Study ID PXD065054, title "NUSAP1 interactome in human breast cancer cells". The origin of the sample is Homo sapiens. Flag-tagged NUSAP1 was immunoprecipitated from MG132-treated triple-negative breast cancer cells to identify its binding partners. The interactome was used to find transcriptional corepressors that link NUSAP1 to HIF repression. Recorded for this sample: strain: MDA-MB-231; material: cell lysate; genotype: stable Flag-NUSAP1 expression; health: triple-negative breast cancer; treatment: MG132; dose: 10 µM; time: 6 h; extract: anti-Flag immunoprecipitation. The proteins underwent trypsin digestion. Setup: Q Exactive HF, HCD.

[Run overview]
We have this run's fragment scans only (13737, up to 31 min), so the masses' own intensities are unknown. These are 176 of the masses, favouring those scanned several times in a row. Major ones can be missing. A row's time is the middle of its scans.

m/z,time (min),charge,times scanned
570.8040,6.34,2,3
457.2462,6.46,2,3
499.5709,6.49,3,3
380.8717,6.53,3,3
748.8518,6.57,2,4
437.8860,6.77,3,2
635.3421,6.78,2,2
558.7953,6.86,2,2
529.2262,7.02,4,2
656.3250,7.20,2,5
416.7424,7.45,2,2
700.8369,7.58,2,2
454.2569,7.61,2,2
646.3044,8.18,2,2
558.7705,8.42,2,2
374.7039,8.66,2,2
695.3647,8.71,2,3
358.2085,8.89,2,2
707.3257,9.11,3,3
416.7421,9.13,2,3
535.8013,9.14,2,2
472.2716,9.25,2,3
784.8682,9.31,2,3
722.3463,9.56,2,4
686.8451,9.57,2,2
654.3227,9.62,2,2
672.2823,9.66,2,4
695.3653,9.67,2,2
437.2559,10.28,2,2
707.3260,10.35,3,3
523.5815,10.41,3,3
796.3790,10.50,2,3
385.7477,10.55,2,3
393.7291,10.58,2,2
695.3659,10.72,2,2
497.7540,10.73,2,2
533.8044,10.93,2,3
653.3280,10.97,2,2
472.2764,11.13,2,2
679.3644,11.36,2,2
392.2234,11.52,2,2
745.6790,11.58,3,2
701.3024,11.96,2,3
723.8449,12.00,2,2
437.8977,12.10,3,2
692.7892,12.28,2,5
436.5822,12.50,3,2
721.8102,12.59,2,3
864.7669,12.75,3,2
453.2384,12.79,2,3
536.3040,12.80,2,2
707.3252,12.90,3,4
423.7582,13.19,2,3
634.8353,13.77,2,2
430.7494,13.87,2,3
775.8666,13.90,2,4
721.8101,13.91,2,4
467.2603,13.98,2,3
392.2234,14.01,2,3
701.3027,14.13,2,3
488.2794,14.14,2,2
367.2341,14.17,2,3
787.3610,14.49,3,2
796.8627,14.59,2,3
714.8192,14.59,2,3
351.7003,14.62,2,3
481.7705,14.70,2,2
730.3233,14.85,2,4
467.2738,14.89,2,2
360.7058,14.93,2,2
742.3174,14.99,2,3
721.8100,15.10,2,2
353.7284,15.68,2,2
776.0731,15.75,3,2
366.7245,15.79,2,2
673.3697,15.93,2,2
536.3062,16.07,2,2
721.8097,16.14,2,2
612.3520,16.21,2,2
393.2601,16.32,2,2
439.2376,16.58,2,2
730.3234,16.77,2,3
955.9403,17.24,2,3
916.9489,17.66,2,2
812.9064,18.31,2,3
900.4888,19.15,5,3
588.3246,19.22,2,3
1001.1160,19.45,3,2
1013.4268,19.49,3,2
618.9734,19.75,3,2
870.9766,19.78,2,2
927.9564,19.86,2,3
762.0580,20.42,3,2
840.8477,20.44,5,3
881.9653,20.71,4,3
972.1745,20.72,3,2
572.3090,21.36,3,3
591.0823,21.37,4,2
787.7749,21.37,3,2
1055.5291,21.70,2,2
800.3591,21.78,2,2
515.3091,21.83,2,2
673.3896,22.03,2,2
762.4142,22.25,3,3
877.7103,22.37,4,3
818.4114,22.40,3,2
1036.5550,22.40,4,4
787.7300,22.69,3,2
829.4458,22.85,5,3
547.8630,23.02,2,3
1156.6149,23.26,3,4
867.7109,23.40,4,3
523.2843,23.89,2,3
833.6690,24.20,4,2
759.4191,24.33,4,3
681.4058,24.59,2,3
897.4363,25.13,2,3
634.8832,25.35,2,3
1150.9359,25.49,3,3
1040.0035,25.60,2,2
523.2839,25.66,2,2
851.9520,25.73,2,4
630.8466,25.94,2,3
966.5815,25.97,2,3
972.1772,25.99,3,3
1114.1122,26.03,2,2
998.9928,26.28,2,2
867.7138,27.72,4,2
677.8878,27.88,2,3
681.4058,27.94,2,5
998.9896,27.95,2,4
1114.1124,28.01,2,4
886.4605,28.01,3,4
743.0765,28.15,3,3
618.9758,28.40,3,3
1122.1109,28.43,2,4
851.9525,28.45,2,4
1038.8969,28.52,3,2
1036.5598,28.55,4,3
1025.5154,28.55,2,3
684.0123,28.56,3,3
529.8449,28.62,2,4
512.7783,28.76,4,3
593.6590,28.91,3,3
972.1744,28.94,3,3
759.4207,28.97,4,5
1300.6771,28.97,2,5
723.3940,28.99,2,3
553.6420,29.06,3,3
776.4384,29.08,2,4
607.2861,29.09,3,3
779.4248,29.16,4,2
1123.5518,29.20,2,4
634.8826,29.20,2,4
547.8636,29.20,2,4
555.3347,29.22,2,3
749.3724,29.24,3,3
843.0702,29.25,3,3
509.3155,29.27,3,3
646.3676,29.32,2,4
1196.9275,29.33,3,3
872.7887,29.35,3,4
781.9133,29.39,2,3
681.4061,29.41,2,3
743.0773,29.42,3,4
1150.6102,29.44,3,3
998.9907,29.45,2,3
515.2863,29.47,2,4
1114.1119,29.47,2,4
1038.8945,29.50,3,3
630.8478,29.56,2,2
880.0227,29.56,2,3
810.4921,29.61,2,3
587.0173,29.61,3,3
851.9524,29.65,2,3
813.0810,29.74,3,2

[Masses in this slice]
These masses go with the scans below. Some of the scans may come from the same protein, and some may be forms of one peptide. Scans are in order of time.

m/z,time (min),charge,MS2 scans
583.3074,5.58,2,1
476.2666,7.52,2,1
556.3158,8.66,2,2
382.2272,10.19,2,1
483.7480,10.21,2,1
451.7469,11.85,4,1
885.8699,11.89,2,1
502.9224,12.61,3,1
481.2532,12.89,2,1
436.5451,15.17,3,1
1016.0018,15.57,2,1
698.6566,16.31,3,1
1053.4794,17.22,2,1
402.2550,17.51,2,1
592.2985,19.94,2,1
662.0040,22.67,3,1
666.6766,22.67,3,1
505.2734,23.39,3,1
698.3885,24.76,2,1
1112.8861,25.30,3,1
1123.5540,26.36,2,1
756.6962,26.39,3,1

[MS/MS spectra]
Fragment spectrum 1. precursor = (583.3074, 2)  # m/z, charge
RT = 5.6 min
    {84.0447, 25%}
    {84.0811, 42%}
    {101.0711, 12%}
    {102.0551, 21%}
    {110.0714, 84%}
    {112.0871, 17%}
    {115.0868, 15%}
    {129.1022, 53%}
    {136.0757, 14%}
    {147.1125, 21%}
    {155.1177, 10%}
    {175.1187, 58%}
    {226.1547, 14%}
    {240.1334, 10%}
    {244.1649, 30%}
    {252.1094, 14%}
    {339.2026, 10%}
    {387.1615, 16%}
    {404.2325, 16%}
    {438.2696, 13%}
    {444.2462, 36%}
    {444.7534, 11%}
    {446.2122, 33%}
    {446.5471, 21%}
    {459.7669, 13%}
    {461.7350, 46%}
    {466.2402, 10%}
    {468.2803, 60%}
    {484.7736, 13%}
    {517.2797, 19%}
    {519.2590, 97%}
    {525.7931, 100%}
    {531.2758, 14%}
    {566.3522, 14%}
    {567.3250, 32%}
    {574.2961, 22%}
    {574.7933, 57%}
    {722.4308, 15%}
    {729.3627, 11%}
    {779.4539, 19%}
Putative peptide: DDRGPPQRPK
Confidence: 99%
Other possibilities: none in contention
Peak annotations: {"imm Q-NH3": 84.0447, "imm K-NH3": 84.0811, "imm Q": 101.0711, "imm R-NH3": 112.0871, "y1-H2O+": 129.1022, "y1+": 147.1125, "y2-H2O+": 226.1547, "y2+": 244.1649, "b3+": 387.1615, "y8-NH3++": 459.7669, "y8++": 468.2803, "y9-NH3++": 517.2797, "y9++": 525.7931, "precursor-H2O++": 574.2961, "precursor-NH3++": 574.7933, "y6+": 722.4308, "y7+": 779.4539}

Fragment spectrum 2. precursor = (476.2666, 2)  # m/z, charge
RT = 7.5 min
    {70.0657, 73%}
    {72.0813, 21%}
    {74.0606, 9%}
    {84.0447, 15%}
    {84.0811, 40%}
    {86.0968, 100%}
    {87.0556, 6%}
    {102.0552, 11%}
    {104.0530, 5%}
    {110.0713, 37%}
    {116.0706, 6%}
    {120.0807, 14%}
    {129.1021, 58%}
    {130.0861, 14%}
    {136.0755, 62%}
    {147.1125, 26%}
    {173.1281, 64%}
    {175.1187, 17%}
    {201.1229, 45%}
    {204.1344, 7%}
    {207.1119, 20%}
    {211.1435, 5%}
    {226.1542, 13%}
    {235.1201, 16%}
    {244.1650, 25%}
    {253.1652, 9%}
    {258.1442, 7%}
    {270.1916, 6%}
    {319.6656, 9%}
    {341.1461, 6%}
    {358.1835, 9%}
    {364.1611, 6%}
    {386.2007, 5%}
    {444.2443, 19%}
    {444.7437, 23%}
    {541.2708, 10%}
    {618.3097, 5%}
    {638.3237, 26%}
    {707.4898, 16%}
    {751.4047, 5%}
Putative peptide: SLLPHEQK
Confidence: 98%
Other possibilities: none in contention
Peak annotations: {"imm P": 70.0657, "imm E-H2O": 84.0447, "imm K-NH3": 84.0811, "imm L/I": 86.0968, "imm E": 102.0552, "imm H": 110.0713, "y1-H2O+": 129.1021, "y1-NH3+": 130.0861, "y1+": 147.1125, "a2+": 173.1281, "b2+": 201.1229, "LP internal": 211.1435, "PH internal": 235.1201, "y2-NH3+": 258.1442, "y5++": 319.6656, "PHE internal": 364.1611, "y3-H2O+": 386.2007, "y4+": 541.2708, "y5+": 638.3237, "y6+": 751.4047}

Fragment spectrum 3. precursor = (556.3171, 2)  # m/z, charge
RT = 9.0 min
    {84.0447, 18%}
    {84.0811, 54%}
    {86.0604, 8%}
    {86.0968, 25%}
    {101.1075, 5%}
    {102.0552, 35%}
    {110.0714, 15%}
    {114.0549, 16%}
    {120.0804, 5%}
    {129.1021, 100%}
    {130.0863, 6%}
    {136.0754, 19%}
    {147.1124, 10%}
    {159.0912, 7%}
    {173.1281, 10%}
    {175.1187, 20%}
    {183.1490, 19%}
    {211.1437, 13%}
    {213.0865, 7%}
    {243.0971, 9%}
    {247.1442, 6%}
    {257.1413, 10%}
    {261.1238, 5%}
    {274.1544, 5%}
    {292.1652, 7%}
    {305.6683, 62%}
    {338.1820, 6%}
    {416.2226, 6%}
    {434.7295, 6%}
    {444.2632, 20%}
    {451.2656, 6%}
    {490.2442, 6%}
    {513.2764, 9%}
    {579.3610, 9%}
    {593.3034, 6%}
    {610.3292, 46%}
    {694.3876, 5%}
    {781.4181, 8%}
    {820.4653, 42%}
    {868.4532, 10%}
Putative peptide: KYPLPPPSGR
Confidence: 99%
Other possibilities: none in contention
Peak annotations: {"imm K-NH3": 84.0811, "imm L/I": 86.0968, "a1+": 101.1075, "imm Y": 136.0754, "y1+": 175.1187, "y5++": 257.1413, "b2-H2O+": 274.1544, "b2+": 292.1652, "y6++": 305.6683, "y4+": 416.2226, "y5+": 513.2764, "y6-NH3+": 593.3034, "y6+": 610.3292, "y8+": 820.4653}

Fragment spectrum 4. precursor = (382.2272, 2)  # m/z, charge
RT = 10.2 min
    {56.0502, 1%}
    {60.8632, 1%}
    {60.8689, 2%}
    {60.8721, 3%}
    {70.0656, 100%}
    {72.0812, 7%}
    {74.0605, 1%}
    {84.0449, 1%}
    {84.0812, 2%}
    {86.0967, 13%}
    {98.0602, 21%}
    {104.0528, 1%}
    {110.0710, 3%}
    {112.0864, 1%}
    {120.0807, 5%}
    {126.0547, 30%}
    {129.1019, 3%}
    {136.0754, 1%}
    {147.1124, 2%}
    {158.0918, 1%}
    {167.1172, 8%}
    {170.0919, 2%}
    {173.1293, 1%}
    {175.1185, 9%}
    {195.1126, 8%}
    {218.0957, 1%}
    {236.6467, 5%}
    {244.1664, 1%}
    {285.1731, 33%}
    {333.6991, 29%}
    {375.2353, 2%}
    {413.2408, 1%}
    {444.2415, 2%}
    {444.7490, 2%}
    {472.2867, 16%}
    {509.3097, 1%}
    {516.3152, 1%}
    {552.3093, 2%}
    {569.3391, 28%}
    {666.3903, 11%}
Putative peptide: PPPPTVR
Confidence: 98%
Other possibilities: none in contention
Peak annotations: {"imm P": 70.0656, "imm V": 72.0812, "imm T": 74.0605, "imm R-NH3": 112.0864, "y1-NH3+": 158.0918, "a2+": 167.1172, "y1+": 175.1185, "b2+": 195.1126, "y4++": 236.6467, "y5++": 285.1731, "y6++": 333.6991, "y3+": 375.2353, "y4+": 472.2867, "y5-NH3+": 552.3093, "y5+": 569.3391, "y6+": 666.3903}

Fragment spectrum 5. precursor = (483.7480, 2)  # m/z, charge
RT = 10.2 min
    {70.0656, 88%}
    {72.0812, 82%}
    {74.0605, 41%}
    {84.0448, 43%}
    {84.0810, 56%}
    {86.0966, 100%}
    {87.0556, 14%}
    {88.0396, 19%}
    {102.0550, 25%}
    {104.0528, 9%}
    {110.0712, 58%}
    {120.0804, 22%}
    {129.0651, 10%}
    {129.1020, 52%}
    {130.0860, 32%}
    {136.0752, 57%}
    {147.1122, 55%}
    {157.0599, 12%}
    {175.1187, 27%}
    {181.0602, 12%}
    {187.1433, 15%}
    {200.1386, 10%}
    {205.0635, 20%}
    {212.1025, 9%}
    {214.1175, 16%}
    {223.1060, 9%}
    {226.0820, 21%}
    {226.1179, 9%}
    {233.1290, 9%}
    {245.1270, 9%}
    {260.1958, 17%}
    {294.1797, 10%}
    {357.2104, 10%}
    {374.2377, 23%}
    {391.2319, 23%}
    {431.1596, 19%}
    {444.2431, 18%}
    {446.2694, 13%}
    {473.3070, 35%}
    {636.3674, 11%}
Putative peptide: ENSYVNLK
Confidence: 99%
Other possibilities: none in contention
Peak annotations: {"imm V": 72.0812, "imm E-H2O": 84.0448, "imm K-NH3": 84.0810, "imm L/I": 86.0966, "imm N": 87.0556, "a1+": 102.0550, "y1-H2O+": 129.1020, "y1-NH3+": 130.0860, "imm Y": 136.0752, "y1+": 147.1122, "VN internal": 214.1175, "b2-H2O+": 226.0820, "y2+": 260.1958, "y3-NH3+": 357.2104, "y3+": 374.2377, "y4+": 473.3070, "y5+": 636.3674}

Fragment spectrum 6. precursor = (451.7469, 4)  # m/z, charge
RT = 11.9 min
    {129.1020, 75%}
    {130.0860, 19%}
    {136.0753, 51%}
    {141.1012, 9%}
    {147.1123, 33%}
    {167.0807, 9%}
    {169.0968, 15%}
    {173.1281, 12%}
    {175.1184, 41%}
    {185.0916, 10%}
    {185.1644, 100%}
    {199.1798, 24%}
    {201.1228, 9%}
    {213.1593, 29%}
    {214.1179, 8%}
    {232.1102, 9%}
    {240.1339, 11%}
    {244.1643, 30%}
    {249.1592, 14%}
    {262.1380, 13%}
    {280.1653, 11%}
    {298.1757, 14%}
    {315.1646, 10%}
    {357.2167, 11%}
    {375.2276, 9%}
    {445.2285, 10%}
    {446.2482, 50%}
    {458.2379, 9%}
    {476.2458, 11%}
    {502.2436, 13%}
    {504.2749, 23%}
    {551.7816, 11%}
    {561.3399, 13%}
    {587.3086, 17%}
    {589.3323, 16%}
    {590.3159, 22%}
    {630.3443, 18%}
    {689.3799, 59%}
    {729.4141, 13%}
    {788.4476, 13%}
Putative peptide: KYPSIIVNC[Carbamidomethyl]VEEKPK
Confidence: 99%
Other possibilities: none in contention
Peak annotations: {"y1-H2O+": 129.1020, "y1-NH3+": 130.0860, "imm Y": 136.0753, "y1+": 147.1123, "y2+": 244.1643, "PSI-H2O internal": 280.1653, "PSI internal": 298.1757, "y7++": 445.2285, "b4-H2O+": 458.2379, "b4+": 476.2458, "y8++": 502.2436, "y9++": 551.7816, "a5+": 561.3399, "b5+": 589.3323, "y5+": 630.3443, "y6+": 729.4141}

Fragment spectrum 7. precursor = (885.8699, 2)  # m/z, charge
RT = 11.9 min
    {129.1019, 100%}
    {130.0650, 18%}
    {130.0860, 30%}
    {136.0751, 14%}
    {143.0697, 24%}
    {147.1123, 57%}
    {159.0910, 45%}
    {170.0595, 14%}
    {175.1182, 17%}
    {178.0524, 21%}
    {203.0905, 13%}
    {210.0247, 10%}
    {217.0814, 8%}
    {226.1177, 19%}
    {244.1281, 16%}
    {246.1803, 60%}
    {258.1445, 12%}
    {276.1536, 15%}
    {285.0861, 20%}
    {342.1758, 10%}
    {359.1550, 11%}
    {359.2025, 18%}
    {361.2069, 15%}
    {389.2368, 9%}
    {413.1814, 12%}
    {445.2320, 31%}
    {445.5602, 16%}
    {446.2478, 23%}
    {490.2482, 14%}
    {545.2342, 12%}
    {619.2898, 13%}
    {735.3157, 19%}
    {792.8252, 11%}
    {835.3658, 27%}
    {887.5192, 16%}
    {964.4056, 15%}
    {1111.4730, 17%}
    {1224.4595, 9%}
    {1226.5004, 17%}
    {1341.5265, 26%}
Putative peptide: WDKDDFESEEEDVK
Confidence: 99%
Other possibilities: none in contention
Peak annotations: {"y1-H2O+": 129.1019, "y1-NH3+": 130.0860, "y1+": 147.1123, "imm W": 159.0910, "ES internal": 217.0814, "DK internal": 244.1281, "y2+": 246.1803, "DKD internal": 359.1550, "y3+": 361.2069, "b3-NH3+": 413.1814, "y4+": 490.2482, "b4+": 545.2342, "y5+": 619.2898, "y12++": 735.3157, "y13++": 792.8252, "y7+": 835.3658, "y8+": 964.4056, "y9+": 1111.4730, "y10+": 1226.5004, "y11+": 1341.5265}

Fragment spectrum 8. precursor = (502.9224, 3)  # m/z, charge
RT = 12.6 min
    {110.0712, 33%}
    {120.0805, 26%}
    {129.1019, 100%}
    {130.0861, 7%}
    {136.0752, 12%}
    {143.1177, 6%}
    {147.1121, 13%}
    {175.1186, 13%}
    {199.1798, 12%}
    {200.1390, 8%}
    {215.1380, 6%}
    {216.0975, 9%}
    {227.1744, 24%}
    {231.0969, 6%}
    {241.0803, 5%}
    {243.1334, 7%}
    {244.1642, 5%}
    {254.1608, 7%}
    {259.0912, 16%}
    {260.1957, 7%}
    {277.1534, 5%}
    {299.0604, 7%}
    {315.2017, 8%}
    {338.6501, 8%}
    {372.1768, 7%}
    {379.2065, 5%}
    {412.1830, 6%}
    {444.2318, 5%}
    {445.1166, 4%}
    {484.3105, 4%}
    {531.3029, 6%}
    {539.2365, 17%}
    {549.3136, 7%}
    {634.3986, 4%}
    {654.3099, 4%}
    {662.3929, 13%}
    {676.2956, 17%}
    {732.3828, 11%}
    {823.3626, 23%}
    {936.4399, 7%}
Putative peptide: AKEELIFHC[Carbamidomethyl]GFR
Confidence: 99%
Other possibilities: none in contention
Peak annotations: {"imm H": 110.0712, "imm F": 120.0805, "y1+": 175.1186, "b2+": 200.1390, "b5-H2O++": 277.1534, "y5++": 338.6501, "EEL internal": 372.1768, "y3+": 379.2065, "y6++": 412.1830, "y4+": 539.2365, "y10++": 654.3099, "y5+": 676.2956, "y6+": 823.3626, "y7+": 936.4399}

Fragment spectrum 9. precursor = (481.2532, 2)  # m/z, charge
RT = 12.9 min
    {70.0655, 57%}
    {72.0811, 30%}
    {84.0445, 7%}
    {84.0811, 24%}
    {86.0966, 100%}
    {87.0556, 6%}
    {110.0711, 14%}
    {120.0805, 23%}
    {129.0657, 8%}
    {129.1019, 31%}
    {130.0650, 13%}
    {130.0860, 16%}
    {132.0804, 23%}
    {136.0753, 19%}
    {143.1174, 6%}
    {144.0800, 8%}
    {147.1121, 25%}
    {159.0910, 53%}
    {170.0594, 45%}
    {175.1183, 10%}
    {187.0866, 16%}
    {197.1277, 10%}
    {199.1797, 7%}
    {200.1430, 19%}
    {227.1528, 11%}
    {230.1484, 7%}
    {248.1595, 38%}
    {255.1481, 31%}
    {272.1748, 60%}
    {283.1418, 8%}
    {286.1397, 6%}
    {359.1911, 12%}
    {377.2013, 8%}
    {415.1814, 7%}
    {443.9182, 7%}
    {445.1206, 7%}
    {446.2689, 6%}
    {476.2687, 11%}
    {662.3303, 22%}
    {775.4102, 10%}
Putative peptide: WIADVETK
Confidence: 99%
Other possibilities: none in contention
Peak annotations: {"imm V": 72.0811, "imm E-H2O": 84.0445, "imm K-NH3": 84.0811, "imm L/I": 86.0966, "y1-H2O+": 129.1019, "y1-NH3+": 130.0860, "y1+": 147.1121, "imm W": 159.0910, "y2-H2O+": 230.1484, "y2+": 248.1595, "a2+": 272.1748, "ADV internal": 286.1397, "y3-H2O+": 359.1911, "y3+": 377.2013, "ADVE internal": 415.1814, "y4+": 476.2687, "y6+": 662.3303, "y7+": 775.4102}

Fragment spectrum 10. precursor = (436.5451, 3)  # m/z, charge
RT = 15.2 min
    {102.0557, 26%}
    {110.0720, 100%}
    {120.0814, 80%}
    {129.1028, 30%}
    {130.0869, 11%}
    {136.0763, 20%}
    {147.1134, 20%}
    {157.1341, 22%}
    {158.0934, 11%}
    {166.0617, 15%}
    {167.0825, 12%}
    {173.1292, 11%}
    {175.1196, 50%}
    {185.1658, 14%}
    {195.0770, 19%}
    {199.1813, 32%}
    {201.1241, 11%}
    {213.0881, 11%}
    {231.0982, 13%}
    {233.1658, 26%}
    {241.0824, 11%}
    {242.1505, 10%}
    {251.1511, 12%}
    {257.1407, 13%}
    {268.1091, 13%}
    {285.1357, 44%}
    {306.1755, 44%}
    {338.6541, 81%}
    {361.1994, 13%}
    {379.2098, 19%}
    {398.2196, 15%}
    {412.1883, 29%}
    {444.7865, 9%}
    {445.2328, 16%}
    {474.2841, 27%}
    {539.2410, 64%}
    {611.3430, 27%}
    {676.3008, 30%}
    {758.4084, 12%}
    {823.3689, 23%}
Relative to scan 8, the neutral mass is about 199.13 Da lighter. Shared peaks include that scan's y1+, y3+, y4+, y5+, y5++, y6+ and y6++.
Putative peptide: EELIFHC[Carbamidomethyl]GFR
Confidence: 99%
Other possibilities: none in contention
Peak annotations: {"a1+": 102.0557, "imm H": 110.0720, "imm F": 120.0814, "y1-NH3+": 158.0934, "y1+": 175.1196, "a2+": 231.0982, "b2-H2O+": 241.0824, "FH-CO internal": 257.1407, "FH internal": 285.1357, "y5++": 338.6541, "y3-H2O+": 361.1994, "y3+": 379.2098, "IFH internal": 398.2196, "y6++": 412.1883, "y4+": 539.2410, "y5+": 676.3008, "y6+": 823.3689}

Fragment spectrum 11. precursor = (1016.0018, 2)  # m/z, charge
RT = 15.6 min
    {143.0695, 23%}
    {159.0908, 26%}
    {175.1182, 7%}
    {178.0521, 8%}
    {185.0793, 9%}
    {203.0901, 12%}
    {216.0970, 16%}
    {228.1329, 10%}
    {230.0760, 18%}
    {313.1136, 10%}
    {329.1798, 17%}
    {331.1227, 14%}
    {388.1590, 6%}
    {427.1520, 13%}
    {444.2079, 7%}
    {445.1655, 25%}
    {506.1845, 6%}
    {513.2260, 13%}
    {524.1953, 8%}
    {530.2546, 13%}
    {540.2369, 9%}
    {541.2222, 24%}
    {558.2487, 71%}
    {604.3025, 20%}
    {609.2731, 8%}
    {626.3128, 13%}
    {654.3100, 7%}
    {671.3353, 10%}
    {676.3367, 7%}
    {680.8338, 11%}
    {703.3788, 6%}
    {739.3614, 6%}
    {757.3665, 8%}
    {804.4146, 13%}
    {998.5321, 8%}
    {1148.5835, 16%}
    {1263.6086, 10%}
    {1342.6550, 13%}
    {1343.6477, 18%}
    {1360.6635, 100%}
Putative peptide: NDTNLIPN[Deamidated]GSSITVNQTNK
Confidence: 98%
Other possibilities: none in contention
Peak annotations: {"TN internal": 216.0970, "NL internal": 228.1329, "b2+": 230.0760, "b3-H2O+": 313.1136, "TNL internal": 329.1798, "b3+": 331.1227, "b4-H2O+": 427.1520, "DTNL internal": 444.2079, "b4+": 445.1655, "a5+": 530.2546, "b5-H2O+": 540.2369, "b5-NH3+": 541.2222, "b5+": 558.2487, "y5+": 604.3025, "b6-NH3+": 654.3100, "b6+": 671.3353, "y13++": 680.8338, "y7+": 804.4146, "y11+": 1148.5835, "y12+": 1263.6086, "y13-H2O+": 1342.6550, "y13-NH3+": 1343.6477, "y13+": 1360.6635}

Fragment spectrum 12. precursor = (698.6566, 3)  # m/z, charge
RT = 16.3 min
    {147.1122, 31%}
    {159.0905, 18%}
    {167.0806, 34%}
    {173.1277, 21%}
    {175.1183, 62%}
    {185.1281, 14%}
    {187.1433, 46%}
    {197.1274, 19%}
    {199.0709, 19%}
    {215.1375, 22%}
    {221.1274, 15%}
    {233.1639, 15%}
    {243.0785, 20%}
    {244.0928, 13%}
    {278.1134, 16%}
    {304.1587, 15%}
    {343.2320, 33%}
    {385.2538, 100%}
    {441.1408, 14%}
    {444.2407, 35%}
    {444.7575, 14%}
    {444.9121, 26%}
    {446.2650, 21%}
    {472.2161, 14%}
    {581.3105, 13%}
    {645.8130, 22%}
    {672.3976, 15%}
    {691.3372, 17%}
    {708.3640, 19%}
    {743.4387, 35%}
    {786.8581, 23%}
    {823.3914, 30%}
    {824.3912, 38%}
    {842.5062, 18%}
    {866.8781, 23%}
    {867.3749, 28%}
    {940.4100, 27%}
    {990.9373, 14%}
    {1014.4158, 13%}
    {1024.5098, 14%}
Putative peptide: ITFC[Carbamidomethyl]C[Carbamidomethyl]PESWNERD[Methyl]PIR
Confidence: 15%
Other possibilities: ITFC[Carbamidomethyl]C[Carbamidomethyl]PESWNER[Methyl]DPIR (10%); ITFC[Carbamidomethyl]C[Carbamidomethyl]PE[Methyl]SWNERDPIR (5%); ITFC[Carbamidomethyl]C[Carbamidomethyl]PESWNE[Methyl]RDPIR (5%)
Peak annotations under the best match: {"imm W": 159.0905, "y1+": 175.1183, "a2+": 187.1433, "b2-H2O+": 197.1274, "b2+": 215.1375, "y3+": 385.2538, "y12++": 786.8581, "y13++": 866.8781, "y13++ iso1": 867.3749, "y14++": 940.4100, "y15++": 990.9373}

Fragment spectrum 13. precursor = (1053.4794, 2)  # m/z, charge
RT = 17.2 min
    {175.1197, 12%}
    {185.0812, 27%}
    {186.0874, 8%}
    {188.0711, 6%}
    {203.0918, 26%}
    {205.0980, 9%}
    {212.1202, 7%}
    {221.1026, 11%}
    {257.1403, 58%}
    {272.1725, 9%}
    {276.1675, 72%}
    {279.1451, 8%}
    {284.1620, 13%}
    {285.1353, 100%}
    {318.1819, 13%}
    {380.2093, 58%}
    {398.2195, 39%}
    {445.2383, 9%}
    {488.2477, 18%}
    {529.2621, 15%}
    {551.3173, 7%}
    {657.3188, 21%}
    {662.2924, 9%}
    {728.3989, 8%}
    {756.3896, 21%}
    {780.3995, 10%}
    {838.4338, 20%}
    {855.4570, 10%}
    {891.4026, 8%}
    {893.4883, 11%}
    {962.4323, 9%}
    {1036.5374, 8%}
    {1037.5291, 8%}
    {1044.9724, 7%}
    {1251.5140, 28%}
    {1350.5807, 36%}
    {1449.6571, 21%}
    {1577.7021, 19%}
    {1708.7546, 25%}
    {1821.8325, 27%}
Putative peptide: HFIMQVVC[Carbamidomethyl]EATQC[Propionamide]PDTR
Confidence: 90%
Other possibilities: none in contention
Peak annotations: {"y1+": 175.1197, "a2+": 257.1403, "y2+": 276.1675, "b2+": 285.1353, "b3-H2O+": 380.2093, "b3+": 398.2195, "y4+": 488.2477, "b4+": 529.2621, "b5+": 657.3188, "y5+": 662.2924, "b6+": 756.3896, "b7-NH3+": 838.4338, "b7+": 855.4570, "y7+": 891.4026, "y8+": 962.4323, "precursor-NH3++": 1044.9724, "y10+": 1251.5140, "y11+": 1350.5807, "y12+": 1449.6571, "y13+": 1577.7021, "y14+": 1708.7546, "y15+": 1821.8325}

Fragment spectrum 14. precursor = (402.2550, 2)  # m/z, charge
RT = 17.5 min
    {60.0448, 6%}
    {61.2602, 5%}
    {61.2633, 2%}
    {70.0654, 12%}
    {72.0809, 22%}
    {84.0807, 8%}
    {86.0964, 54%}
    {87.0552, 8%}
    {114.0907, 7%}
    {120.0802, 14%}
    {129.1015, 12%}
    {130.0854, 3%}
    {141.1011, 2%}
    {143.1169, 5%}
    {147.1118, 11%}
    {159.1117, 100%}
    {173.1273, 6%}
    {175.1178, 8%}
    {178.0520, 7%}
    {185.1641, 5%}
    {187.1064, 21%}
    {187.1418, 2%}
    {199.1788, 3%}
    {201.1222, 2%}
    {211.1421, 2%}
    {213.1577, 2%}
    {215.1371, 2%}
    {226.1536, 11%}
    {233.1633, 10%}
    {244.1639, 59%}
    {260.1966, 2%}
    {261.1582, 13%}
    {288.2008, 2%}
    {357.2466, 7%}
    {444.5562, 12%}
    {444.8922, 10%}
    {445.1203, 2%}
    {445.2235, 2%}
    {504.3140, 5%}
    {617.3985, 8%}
Putative peptide: SVLFLPK
Confidence: 99%
Other possibilities: none in contention
Peak annotations: {"a1+": 60.0448, "imm P": 70.0654, "imm V": 72.0809, "imm K-NH3": 84.0807, "imm L/I": 86.0964, "imm F": 120.0802, "y1-H2O+": 129.1015, "y1-NH3+": 130.0854, "y1+": 147.1118, "a2+": 159.1117, "VL-CO internal": 185.1641, "b2+": 187.1064, "LP internal": 211.1421, "VL internal": 213.1577, "y2-H2O+": 226.1536, "LF-CO internal": 233.1633, "y2+": 244.1639, "LF internal": 261.1582, "y3+": 357.2466, "y4+": 504.3140, "y5+": 617.3985}

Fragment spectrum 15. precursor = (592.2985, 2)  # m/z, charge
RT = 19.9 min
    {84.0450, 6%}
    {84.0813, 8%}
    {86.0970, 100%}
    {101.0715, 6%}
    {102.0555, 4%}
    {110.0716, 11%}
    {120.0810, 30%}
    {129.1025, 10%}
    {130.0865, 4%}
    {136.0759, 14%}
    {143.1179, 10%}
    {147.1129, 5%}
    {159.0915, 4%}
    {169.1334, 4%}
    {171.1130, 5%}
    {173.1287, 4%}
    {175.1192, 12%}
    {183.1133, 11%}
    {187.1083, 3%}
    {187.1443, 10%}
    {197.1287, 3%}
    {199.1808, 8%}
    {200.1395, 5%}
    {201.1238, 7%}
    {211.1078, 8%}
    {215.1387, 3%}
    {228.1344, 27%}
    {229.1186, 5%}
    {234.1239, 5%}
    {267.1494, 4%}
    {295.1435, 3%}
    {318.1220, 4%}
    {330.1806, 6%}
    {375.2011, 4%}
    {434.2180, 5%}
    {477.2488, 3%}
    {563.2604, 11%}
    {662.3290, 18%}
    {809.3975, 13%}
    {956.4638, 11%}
Putative peptide: LNFFVEVC[Carbamidomethyl]R
Confidence: 99%
Other possibilities: none in contention
Peak annotations: {"imm E-H2O": 84.0450, "imm L/I": 86.0970, "imm E": 102.0555, "imm F": 120.0810, "y1+": 175.1192, "a2+": 200.1395, "VE-CO internal": 201.1238, "b2-NH3+": 211.1078, "b2+": 228.1344, "VE internal": 229.1186, "FF-CO internal": 267.1494, "FF internal": 295.1435, "y2-NH3+": 318.1220, "b3+": 375.2011, "y3+": 434.2180, "y4+": 563.2604, "y5+": 662.3290, "y6+": 809.3975, "y7+": 956.4638}

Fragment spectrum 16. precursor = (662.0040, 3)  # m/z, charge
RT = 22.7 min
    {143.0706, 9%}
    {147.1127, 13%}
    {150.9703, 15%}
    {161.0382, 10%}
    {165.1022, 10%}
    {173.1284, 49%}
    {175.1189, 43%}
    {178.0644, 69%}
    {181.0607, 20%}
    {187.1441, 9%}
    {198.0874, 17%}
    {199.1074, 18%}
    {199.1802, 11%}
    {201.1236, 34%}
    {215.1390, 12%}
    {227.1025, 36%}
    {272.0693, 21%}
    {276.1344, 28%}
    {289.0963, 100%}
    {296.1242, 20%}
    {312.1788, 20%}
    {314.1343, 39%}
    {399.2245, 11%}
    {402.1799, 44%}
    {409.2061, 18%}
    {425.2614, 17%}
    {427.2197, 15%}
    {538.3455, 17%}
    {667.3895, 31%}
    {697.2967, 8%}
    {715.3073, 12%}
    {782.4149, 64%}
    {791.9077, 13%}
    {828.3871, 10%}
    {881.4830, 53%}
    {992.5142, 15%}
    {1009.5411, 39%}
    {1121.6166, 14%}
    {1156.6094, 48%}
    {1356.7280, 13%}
Putative peptide: C[Carbamidomethyl]QLPESIFQVDELLHR
Confidence: 99%
Other possibilities: none in contention
Peak annotations: {"SI-CO internal": 173.1284, "y1+": 175.1189, "PE-CO internal": 199.1074, "SI internal": 201.1236, "PE internal": 227.1025, "b2-NH3+": 272.0693, "FQ internal": 276.1344, "b2+": 289.0963, "PES-H2O internal": 296.1242, "y2+": 312.1788, "PES internal": 314.1343, "b3+": 402.1799, "y3+": 425.2614, "LPES internal": 427.2197, "y4+": 538.3455, "y5+": 667.3895, "b6-H2O+": 697.2967, "b6+": 715.3073, "y6+": 782.4149, "y13++": 791.9077, "b7+": 828.3871, "y7+": 881.4830, "y8-NH3+": 992.5142, "y8+": 1009.5411, "y9+": 1156.6094, "y11+": 1356.7280}

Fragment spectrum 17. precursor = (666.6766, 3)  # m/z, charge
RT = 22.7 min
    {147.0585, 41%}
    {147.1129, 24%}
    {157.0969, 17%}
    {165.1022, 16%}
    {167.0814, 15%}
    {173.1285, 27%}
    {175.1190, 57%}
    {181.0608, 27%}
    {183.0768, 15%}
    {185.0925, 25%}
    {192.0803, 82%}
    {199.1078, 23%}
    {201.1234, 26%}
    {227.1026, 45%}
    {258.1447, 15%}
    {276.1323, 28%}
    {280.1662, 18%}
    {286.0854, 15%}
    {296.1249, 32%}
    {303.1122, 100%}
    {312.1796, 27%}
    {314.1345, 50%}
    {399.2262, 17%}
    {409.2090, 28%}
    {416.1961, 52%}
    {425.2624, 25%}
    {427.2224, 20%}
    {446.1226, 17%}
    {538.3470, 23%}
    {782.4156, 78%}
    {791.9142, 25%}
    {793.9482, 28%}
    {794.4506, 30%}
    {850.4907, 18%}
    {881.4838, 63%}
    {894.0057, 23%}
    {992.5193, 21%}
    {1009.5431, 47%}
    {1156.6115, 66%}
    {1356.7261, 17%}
Relative to scan 16, this peptide measures about 14.02 Da heavier. The peaks in common include that scan's y3+, y4+, y6+, y7+, y8+, y9+, y11+ and y13++. Moved by the same mass: that scan's b2+ to 303.1122, b3+ to 416.1961.
Putative peptide: C[Propionamide]QLPESIFQVDELLHR
Confidence: 75%
Other possibilities: none in contention
Peak annotations: {"a1+": 147.0585, "SI-CO internal": 173.1285, "y1+": 175.1190, "PE-CO internal": 199.1078, "SI internal": 201.1234, "PE internal": 227.1026, "FQ internal": 276.1323, "b2-NH3+": 286.0854, "PES-H2O internal": 296.1249, "b2+": 303.1122, "y2+": 312.1796, "PES internal": 314.1345, "b3+": 416.1961, "y3+": 425.2624, "LPES internal": 427.2224, "y4+": 538.3470, "y6+": 782.4156, "y13++": 791.9142, "y7+": 881.4838, "y8-NH3+": 992.5193, "y8+": 1009.5431, "y9+": 1156.6115, "y11+": 1356.7261}

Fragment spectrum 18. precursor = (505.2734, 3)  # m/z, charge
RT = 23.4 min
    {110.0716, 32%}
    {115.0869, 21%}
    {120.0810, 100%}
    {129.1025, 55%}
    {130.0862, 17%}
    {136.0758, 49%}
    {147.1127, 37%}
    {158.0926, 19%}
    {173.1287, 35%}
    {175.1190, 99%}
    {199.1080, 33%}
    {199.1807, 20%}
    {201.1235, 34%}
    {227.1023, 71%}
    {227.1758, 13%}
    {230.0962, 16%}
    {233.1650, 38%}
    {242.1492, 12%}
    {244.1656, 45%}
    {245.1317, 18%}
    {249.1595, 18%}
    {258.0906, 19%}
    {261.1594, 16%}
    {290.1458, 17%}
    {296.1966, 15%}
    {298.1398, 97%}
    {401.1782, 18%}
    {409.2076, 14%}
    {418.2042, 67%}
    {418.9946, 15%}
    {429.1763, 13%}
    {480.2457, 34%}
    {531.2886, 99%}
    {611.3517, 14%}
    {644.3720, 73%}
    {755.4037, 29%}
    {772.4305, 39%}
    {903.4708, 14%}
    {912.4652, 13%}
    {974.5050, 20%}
Putative peptide: ISLPEAMQLLQDR
Confidence: 99%
Other possibilities: none in contention
Peak annotations: {"y1-NH3+": 158.0926, "a2+": 173.1287, "y1+": 175.1190, "PE-CO internal": 199.1080, "LL-CO internal": 199.1807, "b2+": 201.1235, "PE internal": 227.1023, "LL internal": 227.1758, "QL internal": 242.1492, "y2+": 290.1458, "b3-H2O+": 296.1966, "PEA internal": 298.1398, "y3-NH3+": 401.1782, "y3+": 418.2042, "y4+": 531.2886, "y5+": 644.3720, "y6-NH3+": 755.4037, "y6+": 772.4305, "y7+": 903.4708, "y8+": 974.5050}

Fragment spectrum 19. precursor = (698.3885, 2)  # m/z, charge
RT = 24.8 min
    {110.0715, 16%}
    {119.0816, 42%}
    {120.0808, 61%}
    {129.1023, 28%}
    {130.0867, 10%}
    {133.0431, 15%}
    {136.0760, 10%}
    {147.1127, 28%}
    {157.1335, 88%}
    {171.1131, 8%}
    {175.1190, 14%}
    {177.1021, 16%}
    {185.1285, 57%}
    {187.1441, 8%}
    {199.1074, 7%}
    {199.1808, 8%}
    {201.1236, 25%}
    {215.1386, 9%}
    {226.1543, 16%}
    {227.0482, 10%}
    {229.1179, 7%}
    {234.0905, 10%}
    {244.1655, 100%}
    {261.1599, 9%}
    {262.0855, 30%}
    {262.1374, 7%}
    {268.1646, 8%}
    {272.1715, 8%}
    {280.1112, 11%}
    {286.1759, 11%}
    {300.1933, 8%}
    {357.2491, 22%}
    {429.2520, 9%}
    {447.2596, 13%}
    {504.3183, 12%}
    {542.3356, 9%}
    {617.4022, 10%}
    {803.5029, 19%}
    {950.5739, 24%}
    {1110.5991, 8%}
Relative to scan 14, this peptide measures about 592.27 Da heavier. Recurring here: scan 14's y1+, y2+, y3+, y4+ and y5+.
Putative peptide: ALTC[Carbamidomethyl]FSVLFLPK
Confidence: 99%
Other possibilities: none in contention
Peak annotations: {"imm F": 120.0808, "y1-H2O+": 129.1023, "y1-NH3+": 130.0867, "imm C(cam)": 133.0431, "y1+": 147.1127, "a2+": 157.1335, "b2+": 185.1285, "LT-CO internal": 187.1441, "LT internal": 215.1386, "y2-H2O+": 226.1543, "TC[Carbamidomethyl]-CO internal": 234.0905, "y2+": 244.1655, "LF internal": 261.1599, "TC[Carbamidomethyl] internal": 262.0855, "b3-H2O+": 268.1646, "b3+": 286.1759, "SVL internal": 300.1933, "y3+": 357.2491, "FSVL internal": 447.2596, "y4+": 504.3183, "y5+": 617.4022, "y7+": 803.5029, "y8+": 950.5739, "y9+": 1110.5991}

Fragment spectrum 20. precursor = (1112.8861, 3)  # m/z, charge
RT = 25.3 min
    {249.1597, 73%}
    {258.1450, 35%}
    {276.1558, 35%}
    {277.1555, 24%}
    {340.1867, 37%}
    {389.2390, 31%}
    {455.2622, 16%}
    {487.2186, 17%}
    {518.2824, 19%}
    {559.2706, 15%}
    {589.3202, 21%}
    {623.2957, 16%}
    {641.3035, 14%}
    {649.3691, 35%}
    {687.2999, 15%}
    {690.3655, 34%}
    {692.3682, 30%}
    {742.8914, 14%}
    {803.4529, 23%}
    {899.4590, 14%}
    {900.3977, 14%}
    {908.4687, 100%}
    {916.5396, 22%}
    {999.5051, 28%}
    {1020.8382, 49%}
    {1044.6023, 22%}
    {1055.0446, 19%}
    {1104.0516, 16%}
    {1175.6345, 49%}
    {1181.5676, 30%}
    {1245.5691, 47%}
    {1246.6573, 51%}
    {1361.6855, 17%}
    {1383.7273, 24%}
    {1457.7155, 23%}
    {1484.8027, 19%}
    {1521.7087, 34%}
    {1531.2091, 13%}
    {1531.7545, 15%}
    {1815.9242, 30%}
Putative peptide: YLPELM[Oxidation]AEKDSLDPSFTHAMQLLTAEIEK
Confidence: 99%
Other possibilities: none in contention
Peak annotations: {"a2+": 249.1597, "y2-H2O+": 258.1450, "y2+": 276.1558, "b2+": 277.1555, "LPE internal": 340.1867, "y3+": 389.2390, "PELM[Oxidation] internal": 487.2186, "y4+": 518.2824, "y5+": 589.3202, "PSFTHA internal": 641.3035, "PELM[Oxidation]AE internal": 687.2999, "y6+": 690.3655, "y12++": 692.3682, "y13++": 742.8914, "y7+": 803.4529, "y16-H2O++": 899.4590, "y16++": 908.4687, "y8+": 916.5396, "y27+++": 1020.8382, "y9+": 1044.6023, "y10+": 1175.6345, "y11+": 1246.6573, "y12+": 1383.7273, "b13-CH4SO+": 1457.7155, "b13+": 1521.7087, "y16+": 1815.9242}

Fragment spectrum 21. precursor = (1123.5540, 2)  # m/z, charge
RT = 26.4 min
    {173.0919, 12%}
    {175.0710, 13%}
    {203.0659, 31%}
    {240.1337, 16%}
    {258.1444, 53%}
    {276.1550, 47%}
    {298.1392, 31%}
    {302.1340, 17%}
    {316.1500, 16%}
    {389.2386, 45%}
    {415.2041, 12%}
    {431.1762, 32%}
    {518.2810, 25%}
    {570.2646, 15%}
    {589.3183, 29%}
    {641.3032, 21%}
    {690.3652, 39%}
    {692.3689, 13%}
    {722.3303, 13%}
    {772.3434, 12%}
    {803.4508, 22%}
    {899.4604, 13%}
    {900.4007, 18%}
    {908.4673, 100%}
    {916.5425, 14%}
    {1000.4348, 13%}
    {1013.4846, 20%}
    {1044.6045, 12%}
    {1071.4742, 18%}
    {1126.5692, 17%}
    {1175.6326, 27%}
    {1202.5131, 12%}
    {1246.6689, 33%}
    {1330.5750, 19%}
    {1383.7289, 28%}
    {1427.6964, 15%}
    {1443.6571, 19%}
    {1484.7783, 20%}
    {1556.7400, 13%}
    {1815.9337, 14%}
Compared with scan 20, the neutral mass is about 1090.54 Da lighter. Shared peaks include that scan's y7+, y8+, y10+, y11+, y12+, y12++, y16+ and y16++. Moved by the same mass: scan 20's b13+ to 431.1762 (b4+ here).
Putative peptide: DSLDPSFTHAMQLLTAEIEK
Confidence: 99%
Other possibilities: none in contention
Peak annotations: {"TA internal": 173.0919, "a2+": 175.0710, "b2+": 203.0659, "y2-H2O+": 258.1444, "y2+": 276.1550, "b3-H2O+": 298.1392, "TAE internal": 302.1340, "b3+": 316.1500, "y3+": 389.2386, "b4+": 431.1762, "y4+": 518.2810, "PSFTH internal": 570.2646, "y5+": 589.3183, "PSFTHA internal": 641.3032, "y6+": 690.3652, "y12++": 692.3689, "b13++": 722.3303, "y7+": 803.4508, "y16-H2O++": 899.4604, "y16++": 908.4673, "y8+": 916.5425, "b9+": 1000.4348, "b10+": 1071.4742, "y10+": 1175.6326, "b11+": 1202.5131, "y11+": 1246.6689, "b12+": 1330.5750, "y12+": 1383.7289, "b13+": 1443.6571, "y13+": 1484.7783, "b14+": 1556.7400, "y16+": 1815.9337}

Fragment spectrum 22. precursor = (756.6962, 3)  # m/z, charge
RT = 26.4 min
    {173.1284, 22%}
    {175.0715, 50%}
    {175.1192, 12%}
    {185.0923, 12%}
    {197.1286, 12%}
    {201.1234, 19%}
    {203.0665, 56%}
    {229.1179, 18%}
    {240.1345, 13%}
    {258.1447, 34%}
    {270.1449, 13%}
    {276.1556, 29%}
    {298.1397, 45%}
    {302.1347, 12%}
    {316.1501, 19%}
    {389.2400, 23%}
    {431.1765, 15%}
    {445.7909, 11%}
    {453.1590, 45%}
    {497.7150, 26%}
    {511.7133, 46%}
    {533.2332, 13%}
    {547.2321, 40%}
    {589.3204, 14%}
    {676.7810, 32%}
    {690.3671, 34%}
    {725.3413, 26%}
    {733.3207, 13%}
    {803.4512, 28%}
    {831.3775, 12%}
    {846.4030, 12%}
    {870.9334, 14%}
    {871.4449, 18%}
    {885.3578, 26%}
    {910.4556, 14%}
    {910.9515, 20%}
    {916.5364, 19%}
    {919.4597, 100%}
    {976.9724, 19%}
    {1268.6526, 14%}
Putative peptide: no reliable match

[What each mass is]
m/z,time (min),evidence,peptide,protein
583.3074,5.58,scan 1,DDRGPPQRPK,EIF4B
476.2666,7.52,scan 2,SLLPHEQK,TSR1
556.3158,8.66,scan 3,KYPLPPPSGR,XRN2
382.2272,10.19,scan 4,PPPPTVR,KHDRBS1
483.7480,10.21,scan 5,ENSYVNLK,HERC5
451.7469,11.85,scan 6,KYPSIIVNC[Carbamidomethyl]VEEKPK,XRN2
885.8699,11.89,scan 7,WDKDDFESEEEDVK,RBBP6
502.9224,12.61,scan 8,AKEELIFHC[Carbamidomethyl]GFR,TSR1
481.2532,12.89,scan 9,WIADVETK,HERC5
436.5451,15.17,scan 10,EELIFHC[Carbamidomethyl]GFR,TSR1
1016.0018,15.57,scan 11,NDTNLIPN[Deamidated]GSSITVNQTNK,HERC5
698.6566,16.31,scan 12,ITFC[Carbamidomethyl]C[Carbamidomethyl]PESWNERD[Methyl]PIR (only a guess),"HERC5, if the peptide is right"
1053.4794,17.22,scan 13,HFIMQVVC[Carbamidomethyl]EATQC[Propionamide]PDTR,KPNB1
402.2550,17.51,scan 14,SVLFLPK,HERC5
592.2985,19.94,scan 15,LNFFVEVC[Carbamidomethyl]R,HERC5
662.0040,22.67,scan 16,C[Carbamidomethyl]QLPESIFQVDELLHR,HERC5
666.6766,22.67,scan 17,C[Propionamide]QLPESIFQVDELLHR (uncertain),"HERC5, if the peptide is right"
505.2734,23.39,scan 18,ISLPEAMQLLQDR,TSR1
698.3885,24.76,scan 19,ALTC[Carbamidomethyl]FSVLFLPK,HERC5
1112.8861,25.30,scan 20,YLPELM[Oxidation]AEKDSLDPSFTHAMQLLTAEIEK,KHDRBS1
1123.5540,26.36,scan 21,DSLDPSFTHAMQLLTAEIEK,KHDRBS1
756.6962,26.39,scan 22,unknown,-

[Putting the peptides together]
- Scans 2, 8, 10 and 18: 4 peptides of Pre-rRNA-processing protein TSR1 homolog (TSR1, Q2NL82). These scans cover residues 94-106, 583-590 and 610-621 of its 804 residues.
- Scans 3 and 6: 2 peptides of 5'-3' exoribonuclease 2 (XRN2, Q9H0D6). These scans cover residues 13-27 and 937-946 of its 950 residues.
- Scans 4, 20 and 21: 3 peptides of KH domain-containing, RNA-binding, signal transduction-associated protein 1 (KHDRBS1, Q07666). These scans cover residues 103-131 and 334-340 of its 443 residues.
- Scans 5, 9, 11, 14, 15, 16 and 19: 7 peptides of E3 ISG15--protein ligase HERC5 (HERC5, Q9UII4). These scans cover residues 378-385, 399-406, 585-609, 843-861 and 991-1002 of its 1024 residues. Scans 12 and 17 may belong here too.